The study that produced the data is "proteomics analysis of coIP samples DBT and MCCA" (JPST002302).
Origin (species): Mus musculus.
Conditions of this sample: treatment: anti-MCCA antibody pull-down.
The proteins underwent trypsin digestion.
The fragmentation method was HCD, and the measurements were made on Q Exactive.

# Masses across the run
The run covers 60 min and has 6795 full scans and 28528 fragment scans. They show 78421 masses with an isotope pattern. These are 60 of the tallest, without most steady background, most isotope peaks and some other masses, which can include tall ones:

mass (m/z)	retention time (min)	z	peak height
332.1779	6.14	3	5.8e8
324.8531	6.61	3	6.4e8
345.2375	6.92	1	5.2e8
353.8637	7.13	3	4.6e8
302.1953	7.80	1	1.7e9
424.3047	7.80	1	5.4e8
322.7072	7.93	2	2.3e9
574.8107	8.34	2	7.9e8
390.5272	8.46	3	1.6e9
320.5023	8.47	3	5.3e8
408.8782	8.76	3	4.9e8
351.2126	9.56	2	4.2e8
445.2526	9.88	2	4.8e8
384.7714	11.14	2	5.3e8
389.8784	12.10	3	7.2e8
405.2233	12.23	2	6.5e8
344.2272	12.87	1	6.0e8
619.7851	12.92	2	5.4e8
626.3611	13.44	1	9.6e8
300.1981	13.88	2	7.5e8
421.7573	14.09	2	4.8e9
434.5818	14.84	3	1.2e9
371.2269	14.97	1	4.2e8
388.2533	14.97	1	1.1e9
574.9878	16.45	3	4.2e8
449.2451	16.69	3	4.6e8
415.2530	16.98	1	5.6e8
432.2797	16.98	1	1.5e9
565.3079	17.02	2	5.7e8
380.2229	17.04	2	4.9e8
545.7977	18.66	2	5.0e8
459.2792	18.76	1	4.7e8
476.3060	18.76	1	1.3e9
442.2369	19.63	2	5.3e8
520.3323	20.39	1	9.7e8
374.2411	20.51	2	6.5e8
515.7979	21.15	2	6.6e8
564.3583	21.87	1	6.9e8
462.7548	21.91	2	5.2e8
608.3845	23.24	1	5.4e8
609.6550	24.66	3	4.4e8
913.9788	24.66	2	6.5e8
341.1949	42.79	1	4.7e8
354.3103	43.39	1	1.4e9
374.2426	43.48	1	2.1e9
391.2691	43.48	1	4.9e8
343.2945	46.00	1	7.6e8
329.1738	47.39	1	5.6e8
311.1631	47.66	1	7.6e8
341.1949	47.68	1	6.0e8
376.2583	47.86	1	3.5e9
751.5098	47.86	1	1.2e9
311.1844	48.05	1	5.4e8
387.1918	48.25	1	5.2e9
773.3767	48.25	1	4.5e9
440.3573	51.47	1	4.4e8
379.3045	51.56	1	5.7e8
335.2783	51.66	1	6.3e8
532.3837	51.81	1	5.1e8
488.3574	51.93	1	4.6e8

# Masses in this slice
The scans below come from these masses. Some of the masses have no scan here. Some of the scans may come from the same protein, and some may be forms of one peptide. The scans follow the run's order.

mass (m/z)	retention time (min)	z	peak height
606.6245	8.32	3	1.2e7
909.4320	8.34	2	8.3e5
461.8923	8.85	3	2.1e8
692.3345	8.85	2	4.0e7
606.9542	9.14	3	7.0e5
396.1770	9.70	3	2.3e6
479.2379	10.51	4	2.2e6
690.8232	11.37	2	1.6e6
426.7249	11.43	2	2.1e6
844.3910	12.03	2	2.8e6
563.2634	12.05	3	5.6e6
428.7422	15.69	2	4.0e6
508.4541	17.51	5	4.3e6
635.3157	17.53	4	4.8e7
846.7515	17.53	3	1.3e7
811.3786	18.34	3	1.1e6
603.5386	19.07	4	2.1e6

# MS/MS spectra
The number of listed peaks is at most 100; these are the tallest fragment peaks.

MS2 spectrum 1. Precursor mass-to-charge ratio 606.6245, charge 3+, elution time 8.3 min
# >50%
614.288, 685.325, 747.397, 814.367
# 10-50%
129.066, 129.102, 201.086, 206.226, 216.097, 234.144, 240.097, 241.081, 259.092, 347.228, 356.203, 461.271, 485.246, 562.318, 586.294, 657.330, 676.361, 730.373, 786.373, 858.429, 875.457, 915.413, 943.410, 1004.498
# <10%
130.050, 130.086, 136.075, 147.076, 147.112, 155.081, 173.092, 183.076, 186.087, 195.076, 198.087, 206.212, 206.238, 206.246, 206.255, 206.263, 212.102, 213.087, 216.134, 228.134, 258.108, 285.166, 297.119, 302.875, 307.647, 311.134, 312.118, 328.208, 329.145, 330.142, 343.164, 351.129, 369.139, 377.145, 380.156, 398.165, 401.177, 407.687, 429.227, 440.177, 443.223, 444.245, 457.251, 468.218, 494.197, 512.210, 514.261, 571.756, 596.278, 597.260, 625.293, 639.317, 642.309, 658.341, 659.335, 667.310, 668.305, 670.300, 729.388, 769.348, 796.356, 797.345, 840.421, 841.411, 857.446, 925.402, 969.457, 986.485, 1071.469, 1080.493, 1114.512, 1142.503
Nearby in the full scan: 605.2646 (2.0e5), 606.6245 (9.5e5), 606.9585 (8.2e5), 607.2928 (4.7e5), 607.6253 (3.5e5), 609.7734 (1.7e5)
Explained peaks: y1 (147.11); y2 (234.14); y3 (347.23); y4 (461.27); y5 (562.32); y6 (676.36); y7 (747.40); y8 (875.46); y9 (1004.50); y12 2+ (667.31); b2 (285.17); b3 (356.20); b4 (485.25); b5 (614.29); b5 2+ (307.65); b6 (685.33); b6 2+ (343.16); b7 (814.37); b7 2+ (407.69); b8 (943.41); b9 (1071.47); b10 (1142.50); b10 2+ (571.76); y1-H2O (129.10); y1-NH3 (130.09); y2-H2O (216.13); y4-NH3 (444.25); y6-NH3 (659.34); y7-H2O (729.39); y7-NH3 (730.37); y8-H2O (857.45); y8-NH3 (858.43); y8-H2O 2+ (429.23); y9-H2O (986.49); b4-NH3 (468.22); b5-H2O (596.28); b5-NH3 (597.26); b6-NH3 (668.31); b7-H2O (796.36); b7-NH3 (797.35); b8-H2O (925.40); b12-H2O 2+ (670.30); a3 (328.21); a4 (457.25); a5 (586.29); a6 (657.33); a7 (786.37); a8 (915.41); a10 (1114.51); int(AE-CO) (173.09); int(AE-H2O) (183.08); int(AN) (186.09); int(NT-H2O) (198.09); int(AE) (201.09); int(NT) (216.10); int(NL) (228.13); int(EQ-H2O) (240.10); int(EE-H2O) (241.08); int(EQ) (258.11); int(EE) (259.09); int(QAE-H2O) (311.13); int(QAE) (329.15); int(NTN) (330.14); int(ANTN) (401.18); int(NTNL) (443.22)
Best hit: RQAEEAEEQANTNLSK
How sure: secure, 99%
From: Myosin-6 (Myh6, Q02566) (or a close relative)

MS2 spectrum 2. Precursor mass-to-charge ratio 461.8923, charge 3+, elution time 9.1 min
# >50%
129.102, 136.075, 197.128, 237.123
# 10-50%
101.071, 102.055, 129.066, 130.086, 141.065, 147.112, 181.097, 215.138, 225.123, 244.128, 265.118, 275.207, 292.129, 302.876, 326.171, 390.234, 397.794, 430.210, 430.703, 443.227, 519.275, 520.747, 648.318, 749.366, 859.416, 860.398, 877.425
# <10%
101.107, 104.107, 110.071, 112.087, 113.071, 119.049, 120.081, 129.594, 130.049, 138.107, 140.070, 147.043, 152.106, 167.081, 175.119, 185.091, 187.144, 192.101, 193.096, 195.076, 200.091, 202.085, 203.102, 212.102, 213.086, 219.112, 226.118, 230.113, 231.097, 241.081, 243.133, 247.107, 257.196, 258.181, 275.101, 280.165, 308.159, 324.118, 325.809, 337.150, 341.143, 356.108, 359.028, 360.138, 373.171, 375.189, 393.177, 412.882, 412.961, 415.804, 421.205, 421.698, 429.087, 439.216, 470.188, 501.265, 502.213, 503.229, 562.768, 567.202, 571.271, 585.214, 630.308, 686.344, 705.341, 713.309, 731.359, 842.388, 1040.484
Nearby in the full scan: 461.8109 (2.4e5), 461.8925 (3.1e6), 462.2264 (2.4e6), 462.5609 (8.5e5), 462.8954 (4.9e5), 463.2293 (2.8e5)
Explained peaks: y1 (147.11); y2 (275.21); y2 2+ (138.11); y3 (390.23); y4 (519.28); y5 (648.32); y6 (749.37); y6 2+ (375.19); y7 (877.43); y7 2+ (439.22); y8 (1040.48); y8 2+ (520.75); y9 2+ (571.27); b2 (243.13); y1-H2O (129.10); y1-NH3 (130.09); y2-H2O (257.20); y2-NH3 (258.18); y2-NH3 2+ (129.59); y4-H2O (501.27); y5-H2O (630.31); y6-H2O (731.36); y7-H2O (859.42); y7-NH3 (860.40); y7-H2O 2+ (430.21); y7-NH3 2+ (430.70); b2-H2O (225.12); b3-H2O (326.17); a1 (102.06); a2 (215.14); int(TE-CO) (203.10); int(QT-H2O) (212.10); int(TE-H2O) (213.09); int(QT) (230.11); int(TE) (231.10); int(TY-CO) (237.12); int(DK) (244.13); int(TY-H2O) (247.11); int(TY) (265.12); int(YQ) (292.13); int(TEE) (360.14); int(EDK) (373.17); int(TYQ) (393.18); int(EEDK) (502.21); imm Q (101.07); imm K (101.11); imm Y (136.08)
Best hit: ELTYQTEEDKK
How sure: secure, 99%
From: Myosin-6 (Myh6, Q02566)

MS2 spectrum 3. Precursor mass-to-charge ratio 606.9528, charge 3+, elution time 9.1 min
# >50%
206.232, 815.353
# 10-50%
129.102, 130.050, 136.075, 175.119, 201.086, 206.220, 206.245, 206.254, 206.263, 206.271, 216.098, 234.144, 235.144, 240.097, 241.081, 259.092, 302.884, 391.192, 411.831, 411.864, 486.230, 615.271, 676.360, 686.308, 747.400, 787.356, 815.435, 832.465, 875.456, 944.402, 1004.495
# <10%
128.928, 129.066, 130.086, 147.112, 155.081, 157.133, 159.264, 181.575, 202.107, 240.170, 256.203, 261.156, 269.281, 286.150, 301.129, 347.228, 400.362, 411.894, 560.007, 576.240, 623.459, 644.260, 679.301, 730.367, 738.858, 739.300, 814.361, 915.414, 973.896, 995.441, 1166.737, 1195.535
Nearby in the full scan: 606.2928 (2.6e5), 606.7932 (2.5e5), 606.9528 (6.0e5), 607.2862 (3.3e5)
Compared with scan 1, the neutral mass is about 0.98 Da heavier. Shared peaks include scan 1's y1, y2, y3, y6, y7, y8 and y9. Moved by the same mass: scan 1's b2 to 286.15, b4 to 486.23, b5 to 615.27, b6 to 686.31, b7 to 815.35.
Explained peaks: y1 (147.11); y2 (234.14); y3 (347.23); y6 (676.36); y7 (747.40); y8 (875.46); y9 (1004.50); b2 (286.15); b4 (486.23); b5 (615.27); b6 (686.31); b7 (815.35); y1-H2O (129.10); y1-NH3 (130.09); y7-NH3 (730.37); a7 (787.36)
Best hit: RQ[Deamidated]AEEAEEQANTNLSK
How sure: secure, 99%
From: Myosin-6 (Myh6, Q02566) (or a close relative)

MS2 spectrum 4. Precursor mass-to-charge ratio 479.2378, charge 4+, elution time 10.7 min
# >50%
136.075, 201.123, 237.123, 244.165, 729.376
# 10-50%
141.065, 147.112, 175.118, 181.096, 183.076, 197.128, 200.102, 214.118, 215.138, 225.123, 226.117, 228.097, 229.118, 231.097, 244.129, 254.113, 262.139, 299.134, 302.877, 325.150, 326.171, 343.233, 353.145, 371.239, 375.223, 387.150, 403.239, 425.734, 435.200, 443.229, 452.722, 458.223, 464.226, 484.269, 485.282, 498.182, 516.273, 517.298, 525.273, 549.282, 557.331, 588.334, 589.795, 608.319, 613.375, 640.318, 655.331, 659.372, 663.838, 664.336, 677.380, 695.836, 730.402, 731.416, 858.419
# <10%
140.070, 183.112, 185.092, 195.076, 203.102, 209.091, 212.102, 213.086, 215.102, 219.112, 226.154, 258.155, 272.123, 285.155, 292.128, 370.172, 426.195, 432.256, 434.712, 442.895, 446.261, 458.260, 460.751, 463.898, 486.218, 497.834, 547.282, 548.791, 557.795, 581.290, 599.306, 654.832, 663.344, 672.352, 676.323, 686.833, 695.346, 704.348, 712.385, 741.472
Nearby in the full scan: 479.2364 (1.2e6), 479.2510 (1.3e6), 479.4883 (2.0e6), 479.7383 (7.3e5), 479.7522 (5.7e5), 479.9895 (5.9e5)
Relative to scan 2, this peptide measures about 530.27 Da heavier. Moved by the same mass, divided by the ion's charge: scan 2's y1 to 677.38 (y5 here), y2 2+ to 403.24 (y6 2+ here), y6 2+ to 640.32 (y10 2+ here), y7 2+ to 704.35 (y11 2+ here).
Explained peaks: y1 (175.12); y4 (549.28); y5 (677.38); y6 2+ (403.24); y7 2+ (460.75); y8 2+ (525.27); y9 2+ (589.80); y10 2+ (640.32); y11 2+ (704.35); y2-CH4SO (258.16); y3-CH4SO (371.24); y4-CH4SO (485.28); y5-CH4SO (613.38); y6-CH4SO (741.47); y8-H2O 2+ (516.27); y9-CH4SO 2+ (557.80); y10-CH4SO 2+ (608.32); y11-CH4SO 2+ (672.35); y11-H2O 2+ (695.35); y11-NH3 2+ (695.84); b2-H2O (225.12); b3-H2O (326.17); a2 (215.14); imm Y (136.08)
Best hit: ELTYQTEEDKKNLM[Oxidation]R
How sure: secure, 99%
From: Myosin-6 (Myh6, Q02566)

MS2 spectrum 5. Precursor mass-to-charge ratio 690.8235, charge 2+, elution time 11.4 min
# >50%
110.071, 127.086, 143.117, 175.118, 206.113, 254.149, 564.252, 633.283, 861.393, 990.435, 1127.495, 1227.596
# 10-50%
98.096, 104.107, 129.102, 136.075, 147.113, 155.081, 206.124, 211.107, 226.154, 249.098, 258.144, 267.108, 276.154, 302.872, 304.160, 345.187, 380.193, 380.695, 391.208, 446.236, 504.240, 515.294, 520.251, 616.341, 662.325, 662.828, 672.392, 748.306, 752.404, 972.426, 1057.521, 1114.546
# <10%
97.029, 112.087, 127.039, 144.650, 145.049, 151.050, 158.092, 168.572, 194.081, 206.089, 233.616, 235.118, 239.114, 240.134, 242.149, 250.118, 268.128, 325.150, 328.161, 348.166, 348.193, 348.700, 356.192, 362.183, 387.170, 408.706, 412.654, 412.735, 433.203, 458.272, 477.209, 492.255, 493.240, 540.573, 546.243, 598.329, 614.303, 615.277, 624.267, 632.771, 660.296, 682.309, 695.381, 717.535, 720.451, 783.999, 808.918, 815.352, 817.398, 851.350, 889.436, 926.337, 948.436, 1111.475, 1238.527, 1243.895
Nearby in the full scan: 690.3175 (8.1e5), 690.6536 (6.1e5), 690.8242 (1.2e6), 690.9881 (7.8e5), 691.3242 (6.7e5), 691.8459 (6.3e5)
Explained peaks: y1 (175.12); y2 (304.16); y3 (433.20); y4 (504.24); y5 (633.28); y6 (748.31); y7 (861.39); y8 (990.44); y9 (1127.50); y9 2+ (564.25); b2 (254.15); b3 (391.21); b4 (520.25); b8 (948.44); y1-NH3 (158.09); y5-H2O (615.28); y8-H2O (972.43); y10-NH3 (1238.53); a1 (98.10); a2 (226.15); a4 (492.26); precursor-NH3 2+ (682.31); int(HE-CO) (239.11); int(HE-H2O) (249.10); int(HE) (267.11); int(HEL-H2O) (362.18); int(HEL) (380.19); imm H (110.07); imm R-NH3 (112.09)
Best hit: [Delta:H(2)C(2)]-VQHELDEAEER
How sure: probable, 90%
From: Myosin-6 (Myh6, Q02566) (or a close relative)

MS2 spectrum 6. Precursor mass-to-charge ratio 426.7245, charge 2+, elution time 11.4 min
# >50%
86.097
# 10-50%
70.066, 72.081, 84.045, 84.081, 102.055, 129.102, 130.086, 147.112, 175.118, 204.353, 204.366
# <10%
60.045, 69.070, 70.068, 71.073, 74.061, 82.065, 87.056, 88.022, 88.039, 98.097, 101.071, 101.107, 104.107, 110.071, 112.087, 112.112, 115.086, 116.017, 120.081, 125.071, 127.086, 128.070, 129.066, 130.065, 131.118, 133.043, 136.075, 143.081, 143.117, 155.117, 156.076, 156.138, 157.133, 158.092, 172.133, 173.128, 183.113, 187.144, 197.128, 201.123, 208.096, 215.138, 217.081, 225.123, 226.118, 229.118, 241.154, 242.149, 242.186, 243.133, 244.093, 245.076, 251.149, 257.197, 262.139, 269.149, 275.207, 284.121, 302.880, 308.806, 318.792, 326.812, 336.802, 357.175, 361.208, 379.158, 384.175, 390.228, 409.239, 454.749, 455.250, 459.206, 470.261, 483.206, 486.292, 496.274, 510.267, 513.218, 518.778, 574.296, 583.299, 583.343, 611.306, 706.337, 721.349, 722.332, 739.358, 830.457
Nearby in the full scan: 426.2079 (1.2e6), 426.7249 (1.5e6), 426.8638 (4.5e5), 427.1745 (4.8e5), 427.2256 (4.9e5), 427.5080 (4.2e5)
Explained peaks: y1 (147.11); y2 (284.12); y4 (496.27); y5 (611.31); y6 (739.36); b2 (242.15); b3 (357.18); b4 (470.26); b6 (706.34); y1-H2O (129.10); y1-NH3 (130.09); y6-H2O (721.35); y6-NH3 (722.33); b2-NH3 (225.12); imm V (72.08); imm Q-NH3 (84.05); imm K-NH3 (84.08); imm L/I (86.10); imm D (88.04); imm Q (101.07); imm K (101.11)
Best hit: LQDLVDK with a sodium ion in place of a proton (+21.982 Da); the site is not settled
How sure: favoured, 75%
Alternative assignments: anything else - outside chance, 25%
From: Myosin-6 (Myh6, Q02566) (or a close relative), if the peptide is right

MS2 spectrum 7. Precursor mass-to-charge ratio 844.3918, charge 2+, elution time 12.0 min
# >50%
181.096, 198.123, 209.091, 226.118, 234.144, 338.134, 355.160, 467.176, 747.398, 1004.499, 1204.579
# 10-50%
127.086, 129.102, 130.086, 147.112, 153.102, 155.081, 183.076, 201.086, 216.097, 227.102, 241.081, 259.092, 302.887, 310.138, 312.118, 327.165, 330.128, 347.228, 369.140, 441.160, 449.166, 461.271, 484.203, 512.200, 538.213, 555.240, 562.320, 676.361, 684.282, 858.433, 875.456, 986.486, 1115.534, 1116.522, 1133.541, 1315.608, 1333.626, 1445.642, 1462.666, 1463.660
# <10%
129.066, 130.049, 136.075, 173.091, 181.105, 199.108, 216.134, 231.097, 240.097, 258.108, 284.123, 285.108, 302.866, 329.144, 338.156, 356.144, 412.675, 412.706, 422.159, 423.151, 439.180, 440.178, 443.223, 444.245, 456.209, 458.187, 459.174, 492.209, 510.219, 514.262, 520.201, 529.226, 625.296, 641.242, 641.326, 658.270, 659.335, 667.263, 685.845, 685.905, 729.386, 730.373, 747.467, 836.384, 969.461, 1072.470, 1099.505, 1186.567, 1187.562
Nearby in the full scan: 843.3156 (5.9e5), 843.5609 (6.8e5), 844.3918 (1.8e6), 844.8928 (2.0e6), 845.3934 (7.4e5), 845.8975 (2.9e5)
Against scan 1, the neutral mass is about 130.08 Da lighter. The peaks in common include that scan's y2, y3, y4, y5, y6, y7, y8 and y9. Shifted by that mass: scan 1's b2 to 155.08 (b1 here), b3 to 226.12 (b2 here), b4 to 355.16 (b3 here), b5 to 484.20 (b4 here), b6 to 555.24 (b5 here).
Explained peaks: y1 (147.11); y2 (234.14); y3 (347.23); y4 (461.27); y5 (562.32); y6 (676.36); y7 (747.40); y8 (875.46); y9 (1004.50); y10 (1133.54); y11 (1204.58); y12 (1333.63); y13 (1462.67); b1 (155.08); b2 (226.12); b3 (355.16); b4 (484.20); b5 (555.24); b6 (684.28); y1-H2O (129.10); y1-NH3 (130.09); y2-H2O (216.13); y4-NH3 (444.25); y6-NH3 (659.34); y7-H2O (729.39); y7-NH3 (730.37); y8-NH3 (858.43); y9-H2O (986.49); y10-H2O (1115.53); y10-NH3 (1116.52); y11-H2O (1186.57); y11-NH3 (1187.56); y12-H2O (1315.61); y13-NH3 (1445.64); b2-NH3 (209.09); b3-NH3 (338.13); b4-NH3 (467.18); b5-NH3 (538.21); a1 (127.09); a2 (198.12); a3 (327.17); a4 (456.21); int(AE-CO) (173.09); int(AE-H2O) (183.08); int(AE) (201.09); int(NT) (216.10); int(EE-CO) (231.10); int(EQ-H2O) (240.10); int(EE-H2O) (241.08); int(EQ) (258.11); int(EE) (259.09); int(AEE-H2O) (312.12); int(EQA) (329.14); int(AEE) (330.13); int(NTNL) (443.22); int(AEEQ) (458.19); int(EEAE) (459.17); y13 13C (1463.66)
Best hit: [Delta:H(2)C(2)]-QAEEAEEQANTNLSK
How sure: probable, 85%
Alternative assignments: anything else - outside chance, 15%
From: Myosin-6 (Myh6, Q02566) (or a close relative)

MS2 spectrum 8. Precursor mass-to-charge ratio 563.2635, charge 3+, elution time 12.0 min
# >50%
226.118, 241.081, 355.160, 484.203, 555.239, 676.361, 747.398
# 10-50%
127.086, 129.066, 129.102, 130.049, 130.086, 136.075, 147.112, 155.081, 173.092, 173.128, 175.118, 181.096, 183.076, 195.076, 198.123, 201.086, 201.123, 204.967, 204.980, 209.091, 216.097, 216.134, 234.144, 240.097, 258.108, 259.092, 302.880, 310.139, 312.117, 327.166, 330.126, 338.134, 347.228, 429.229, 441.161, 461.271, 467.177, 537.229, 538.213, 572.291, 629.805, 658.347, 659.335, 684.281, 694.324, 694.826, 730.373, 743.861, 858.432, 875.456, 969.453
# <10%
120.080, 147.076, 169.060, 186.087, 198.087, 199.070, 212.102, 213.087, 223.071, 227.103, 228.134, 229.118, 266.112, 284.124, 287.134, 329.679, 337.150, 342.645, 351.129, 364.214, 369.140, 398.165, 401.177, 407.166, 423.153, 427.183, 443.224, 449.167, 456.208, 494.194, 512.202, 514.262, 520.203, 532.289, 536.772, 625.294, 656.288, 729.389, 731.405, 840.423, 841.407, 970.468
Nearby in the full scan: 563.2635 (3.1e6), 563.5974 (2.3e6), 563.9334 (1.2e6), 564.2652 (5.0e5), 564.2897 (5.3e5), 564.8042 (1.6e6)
Same neutral mass as scan 7, at another charge and at about the same time. Shared peaks include scan 7's b6, y1, y2, y3, y4, y6, y7 and y8.
Explained peaks: y1 (147.11); y2 (234.14); y3 (347.23); y4 (461.27); y6 (676.36); y7 (747.40); y8 (875.46); b1 (155.08); b2 (226.12); b3 (355.16); b4 (484.20); b5 (555.24); b6 (684.28); y1-H2O (129.10); y1-NH3 (130.09); y2-H2O (216.13); y6-H2O (658.35); y6-NH3 (659.34); y6-H2O 2+ (329.68); y7-H2O (729.39); y7-NH3 (730.37); y8-NH3 (858.43); y8-H2O 2+ (429.23); b2-NH3 (209.09); b3-H2O (337.15); b3-NH3 (338.13); b4-NH3 (467.18); b5-H2O (537.23); b5-NH3 (538.21); a1 (127.09); a2 (198.12); a3 (327.17); a4 (456.21); a6 (656.29); int(AE-CO) (173.09); int(LS-CO) (173.13); int(AE-H2O) (183.08); int(AN) (186.09); int(NT-H2O) (198.09); int(AE) (201.09); int(LS) (201.12); int(NT) (216.10); int(NL) (228.13); int(EQ-H2O) (240.10); int(EE-H2O) (241.08); int(EQ) (258.11); int(EE) (259.09); int(ANT) (287.13); int(AEE-H2O) (312.12); int(AEE) (330.13); int(ANTN) (401.18); int(NTNL) (443.22)
Best hit: [Delta:H(2)C(2)]-QAEEAEEQANTNLSK
How sure: probable, 85%
Alternative assignments: anything else - outside chance, 15%
From: Myosin-6 (Myh6, Q02566) (or a close relative)

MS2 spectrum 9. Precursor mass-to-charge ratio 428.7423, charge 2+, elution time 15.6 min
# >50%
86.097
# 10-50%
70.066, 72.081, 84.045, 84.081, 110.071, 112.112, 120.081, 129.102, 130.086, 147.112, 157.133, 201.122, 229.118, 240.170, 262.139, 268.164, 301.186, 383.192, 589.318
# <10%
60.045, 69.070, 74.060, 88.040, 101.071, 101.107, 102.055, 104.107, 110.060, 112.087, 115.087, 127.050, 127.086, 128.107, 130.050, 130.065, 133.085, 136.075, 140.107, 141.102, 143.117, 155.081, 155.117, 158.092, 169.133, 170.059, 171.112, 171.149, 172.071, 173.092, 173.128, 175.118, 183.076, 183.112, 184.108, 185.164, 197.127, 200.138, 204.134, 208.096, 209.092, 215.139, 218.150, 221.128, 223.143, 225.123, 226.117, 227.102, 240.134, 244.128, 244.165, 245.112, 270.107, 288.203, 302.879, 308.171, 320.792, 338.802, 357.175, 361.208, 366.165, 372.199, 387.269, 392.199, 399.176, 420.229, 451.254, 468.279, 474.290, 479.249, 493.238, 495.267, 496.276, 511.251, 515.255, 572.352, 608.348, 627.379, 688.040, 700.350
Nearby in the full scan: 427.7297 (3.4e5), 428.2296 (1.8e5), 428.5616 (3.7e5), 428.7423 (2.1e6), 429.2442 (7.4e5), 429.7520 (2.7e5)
Explained peaks: y1 (147.11); y2 (262.14); y3 (361.21); y4 (474.29); y5 (589.32); b1 (140.11); b2 (268.16); b3 (383.19); b4 (496.28); y1-H2O (129.10); y1-NH3 (130.09); y2-H2O (244.13); y2-NH3 (245.11); y6-NH3 (700.35); b3-NH3 (366.17); b4-NH3 (479.25); a1 (112.11); a2 (240.17); a4 (468.28); precursor-NH3 2+ (420.23); int(DL-CO) (201.12); int(DL) (229.12); int(QDL) (357.18); imm V (72.08); imm Q-NH3 (84.05); imm K-NH3 (84.08); imm L/I (86.10); imm D (88.04); imm Q (101.07); imm K (101.11)
Best hit: [Delta:H(2)C(2)]-LQDLVDK
How sure: probable, 90%
From: Myosin-6 (Myh6, Q02566) (or a close relative)

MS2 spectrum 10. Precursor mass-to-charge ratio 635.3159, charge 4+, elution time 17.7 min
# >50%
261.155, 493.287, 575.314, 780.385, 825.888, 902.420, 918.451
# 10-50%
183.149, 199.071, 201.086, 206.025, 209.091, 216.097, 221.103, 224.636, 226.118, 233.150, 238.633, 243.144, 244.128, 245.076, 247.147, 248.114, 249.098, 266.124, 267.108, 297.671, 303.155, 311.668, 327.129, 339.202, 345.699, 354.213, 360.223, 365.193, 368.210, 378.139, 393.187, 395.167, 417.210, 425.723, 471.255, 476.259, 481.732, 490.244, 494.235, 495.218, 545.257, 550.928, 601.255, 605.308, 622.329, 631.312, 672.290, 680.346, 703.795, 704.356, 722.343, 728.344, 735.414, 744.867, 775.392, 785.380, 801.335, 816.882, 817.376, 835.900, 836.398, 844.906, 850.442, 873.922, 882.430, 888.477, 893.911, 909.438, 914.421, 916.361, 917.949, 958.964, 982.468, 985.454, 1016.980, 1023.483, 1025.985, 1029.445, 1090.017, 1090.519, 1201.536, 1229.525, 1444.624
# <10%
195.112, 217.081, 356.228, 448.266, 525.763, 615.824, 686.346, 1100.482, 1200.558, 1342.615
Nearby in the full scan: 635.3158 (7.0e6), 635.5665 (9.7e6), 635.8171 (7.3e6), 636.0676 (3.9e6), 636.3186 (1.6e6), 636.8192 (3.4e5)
Explained peaks: y2 (261.16); y3 (360.22); y5 (575.31); y6 (704.36); y7 (775.39); y8 (888.48); y11 2+ (615.82); y12 2+ (680.35); y13 2+ (744.87); y14 2+ (780.39); y15 2+ (844.91); y16 2+ (902.42); y17 2+ (958.96); y18 2+ (1023.48); y19 3+ (728.34); b3 (356.23); b4 (493.29); b4 2+ (247.15); b5 (622.33); b5 2+ (311.67); b6 (735.41); b6 2+ (368.21); b7 (850.44); b7 2+ (425.72); b8 2+ (490.24); b9 2+ (525.76); b14 2+ (825.89); b14 3+ (550.93); b15 2+ (882.43); b16 2+ (917.95); b17 2+ (982.47); b18 2+ (1025.99); b19 2+ (1090.02); y2-H2O (243.14); y2-NH3 (244.13); y4-NH3 (471.26); y6-H2O (686.35); y15-H2O 2+ (835.90); y15-NH3 2+ (836.40); y16-NH3 2+ (893.91); b3-NH3 (339.20); b4-NH3 (476.26); b4-NH3 2+ (238.63); b5-NH3 (605.31); b5-NH3 2+ (303.16); b7-NH3 2+ (417.21); b8-NH3 2+ (481.73); b14-H2O 2+ (816.88); b14-NH3 2+ (817.38); b15-NH3 2+ (873.92); b16-NH3 2+ (909.44); b18-H2O 2+ (1016.98); int(ES-H2O) (199.07); int(EA) (201.09); int(SQ) (216.10); int(ES) (217.08); int(DE) (245.08); int(HE-H2O) (249.10); int(QH) (266.12); int(HE) (267.11); int(VQH) (365.19); int(QHE) (395.17); int(VQHE) (494.24); int(HELD) (495.22); b16 2+ 13C (918.45); b19 2+ 13C (1090.52)
Best hit: KVQHELDEAEERADIAESQVNK
How sure: secure, 99%
From: Myosin-6 (Myh6, Q02566) (or a close relative)

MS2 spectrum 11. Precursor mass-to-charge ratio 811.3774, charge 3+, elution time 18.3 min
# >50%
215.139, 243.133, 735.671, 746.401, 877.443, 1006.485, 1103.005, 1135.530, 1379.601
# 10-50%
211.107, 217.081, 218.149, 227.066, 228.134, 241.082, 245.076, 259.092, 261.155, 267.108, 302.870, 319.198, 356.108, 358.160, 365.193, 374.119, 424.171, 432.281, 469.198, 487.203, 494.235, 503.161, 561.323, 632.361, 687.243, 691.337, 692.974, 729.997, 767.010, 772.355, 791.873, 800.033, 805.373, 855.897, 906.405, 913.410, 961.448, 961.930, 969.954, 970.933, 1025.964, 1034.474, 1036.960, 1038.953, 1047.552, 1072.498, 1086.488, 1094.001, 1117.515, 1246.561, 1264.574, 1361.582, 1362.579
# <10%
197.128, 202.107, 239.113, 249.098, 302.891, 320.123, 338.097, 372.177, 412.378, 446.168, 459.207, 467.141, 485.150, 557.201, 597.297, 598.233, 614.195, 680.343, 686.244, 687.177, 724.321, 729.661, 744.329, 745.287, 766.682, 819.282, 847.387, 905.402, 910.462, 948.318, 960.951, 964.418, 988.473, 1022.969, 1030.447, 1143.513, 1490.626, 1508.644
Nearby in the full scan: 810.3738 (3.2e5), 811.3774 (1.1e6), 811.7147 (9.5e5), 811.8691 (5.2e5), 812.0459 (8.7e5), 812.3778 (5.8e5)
Explained peaks: no ion series assigned
Best hit: not identified

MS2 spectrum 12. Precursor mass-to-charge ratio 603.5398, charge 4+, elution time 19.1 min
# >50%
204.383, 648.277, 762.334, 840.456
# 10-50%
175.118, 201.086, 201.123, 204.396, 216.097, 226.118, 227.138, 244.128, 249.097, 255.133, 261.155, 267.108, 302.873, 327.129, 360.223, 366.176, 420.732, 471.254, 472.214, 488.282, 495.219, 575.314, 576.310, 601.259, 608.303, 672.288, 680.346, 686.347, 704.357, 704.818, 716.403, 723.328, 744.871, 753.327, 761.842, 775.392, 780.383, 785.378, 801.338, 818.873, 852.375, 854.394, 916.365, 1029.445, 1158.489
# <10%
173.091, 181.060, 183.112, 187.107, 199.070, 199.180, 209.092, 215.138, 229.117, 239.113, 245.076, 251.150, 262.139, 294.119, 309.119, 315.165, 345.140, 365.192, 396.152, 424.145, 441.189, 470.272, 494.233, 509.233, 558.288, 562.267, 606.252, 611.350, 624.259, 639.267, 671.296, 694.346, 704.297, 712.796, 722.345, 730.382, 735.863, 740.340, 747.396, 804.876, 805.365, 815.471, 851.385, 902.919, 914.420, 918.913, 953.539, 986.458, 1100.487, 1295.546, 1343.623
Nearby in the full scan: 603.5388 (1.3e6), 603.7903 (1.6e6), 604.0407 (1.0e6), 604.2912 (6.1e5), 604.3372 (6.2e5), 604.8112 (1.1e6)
Compared with scan 10, the neutral mass is about 127.10 Da lighter. Shared peaks include scan 10's y2, y3, y5, y6, y7, y12 2+, y13 2+ and y14 2+. Shifted by that mass: that scan's b3 to 229.12 (b2 here), b4 to 366.18 (b3 here), b5 to 495.22 (b4 here), b6 to 608.30 (b5 here), b7 to 723.33 (b6 here).
Explained peaks: y2 (261.16); y3 (360.22); y4 (488.28); y5 (575.31); y6 (704.36); y7 (775.39); y12 2+ (680.35); y13 2+ (744.87); y14 2+ (780.38); b2 (229.12); b3 (366.18); b4 (495.22); b5 (608.30); b6 (723.33); b7 (852.38); b12 2+ (704.82); b13 2+ (762.33); b14 2+ (818.87); b15 2+ (854.39); b16 2+ (918.91); y2-NH3 (244.13); y4-H2O (470.27); y4-NH3 (471.25); y5-NH3 (558.29); y6-H2O (686.35); y13-H2O 2+ (735.86); b13-H2O 2+ (753.33); a2 (201.12); int(SQV) (315.17); int(ESQ-H2O) (327.13); int(ESQ) (345.14); int(Q[Deamidated]HE) (396.15); int(ERAD) (472.21); int(Q[Deamidated]HEL) (509.23)
Best hit: VQ[Deamidated]HELDEAEERADIAESQVNK
How sure: probable, 95%
From: Myosin-6 (Myh6, Q02566) (or a close relative)

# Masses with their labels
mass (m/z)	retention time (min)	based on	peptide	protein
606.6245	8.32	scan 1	RQAEEAEEQANTNLSK	Myh6 (or a close relative)
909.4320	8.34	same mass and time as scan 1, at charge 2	RQAEEAEEQANTNLSK	Myh6 (or a close relative)
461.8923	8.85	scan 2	ELTYQTEEDKK	Myh6
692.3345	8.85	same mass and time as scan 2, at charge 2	ELTYQTEEDKK	Myh6
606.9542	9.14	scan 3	RQ[Deamidated]AEEAEEQANTNLSK	Myh6 (or a close relative)
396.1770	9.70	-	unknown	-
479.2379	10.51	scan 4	ELTYQTEEDKKNLM[Oxidation]R	Myh6
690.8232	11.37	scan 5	[Delta:H(2)C(2)]-VQHELDEAEER	Myh6 (or a close relative)
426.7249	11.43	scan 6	LQDLVDK and a sodium ion in place of a proton (+21.982 Da), position not fixed by the fragments (uncertain)	Myh6 (or a close relative), if the peptide is right
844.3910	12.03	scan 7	[Delta:H(2)C(2)]-QAEEAEEQANTNLSK	Myh6 (or a close relative)
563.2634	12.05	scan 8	[Delta:H(2)C(2)]-QAEEAEEQANTNLSK	Myh6 (or a close relative)
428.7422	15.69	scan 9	[Delta:H(2)C(2)]-LQDLVDK	Myh6 (or a close relative)
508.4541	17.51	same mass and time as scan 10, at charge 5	KVQHELDEAEERADIAESQVNK	Myh6 (or a close relative)
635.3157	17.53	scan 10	KVQHELDEAEERADIAESQVNK	Myh6 (or a close relative)
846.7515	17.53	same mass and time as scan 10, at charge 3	KVQHELDEAEERADIAESQVNK	Myh6 (or a close relative)
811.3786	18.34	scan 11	unknown	-
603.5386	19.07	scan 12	VQ[Deamidated]HELDEAEERADIAESQVNK	Myh6 (or a close relative)

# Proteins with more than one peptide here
- Scans 1, 2, 3, 4, 5, 7, 8, 9, 10 and 12: 8 peptides of Myosin-6 (Myh6, Q02566). These scans cover residues 1851-1872, 1882-1897 and 1900-1921 of its 1938 residues. 6 of the peptides could also come from a close relative. Scan 6 may belong here too.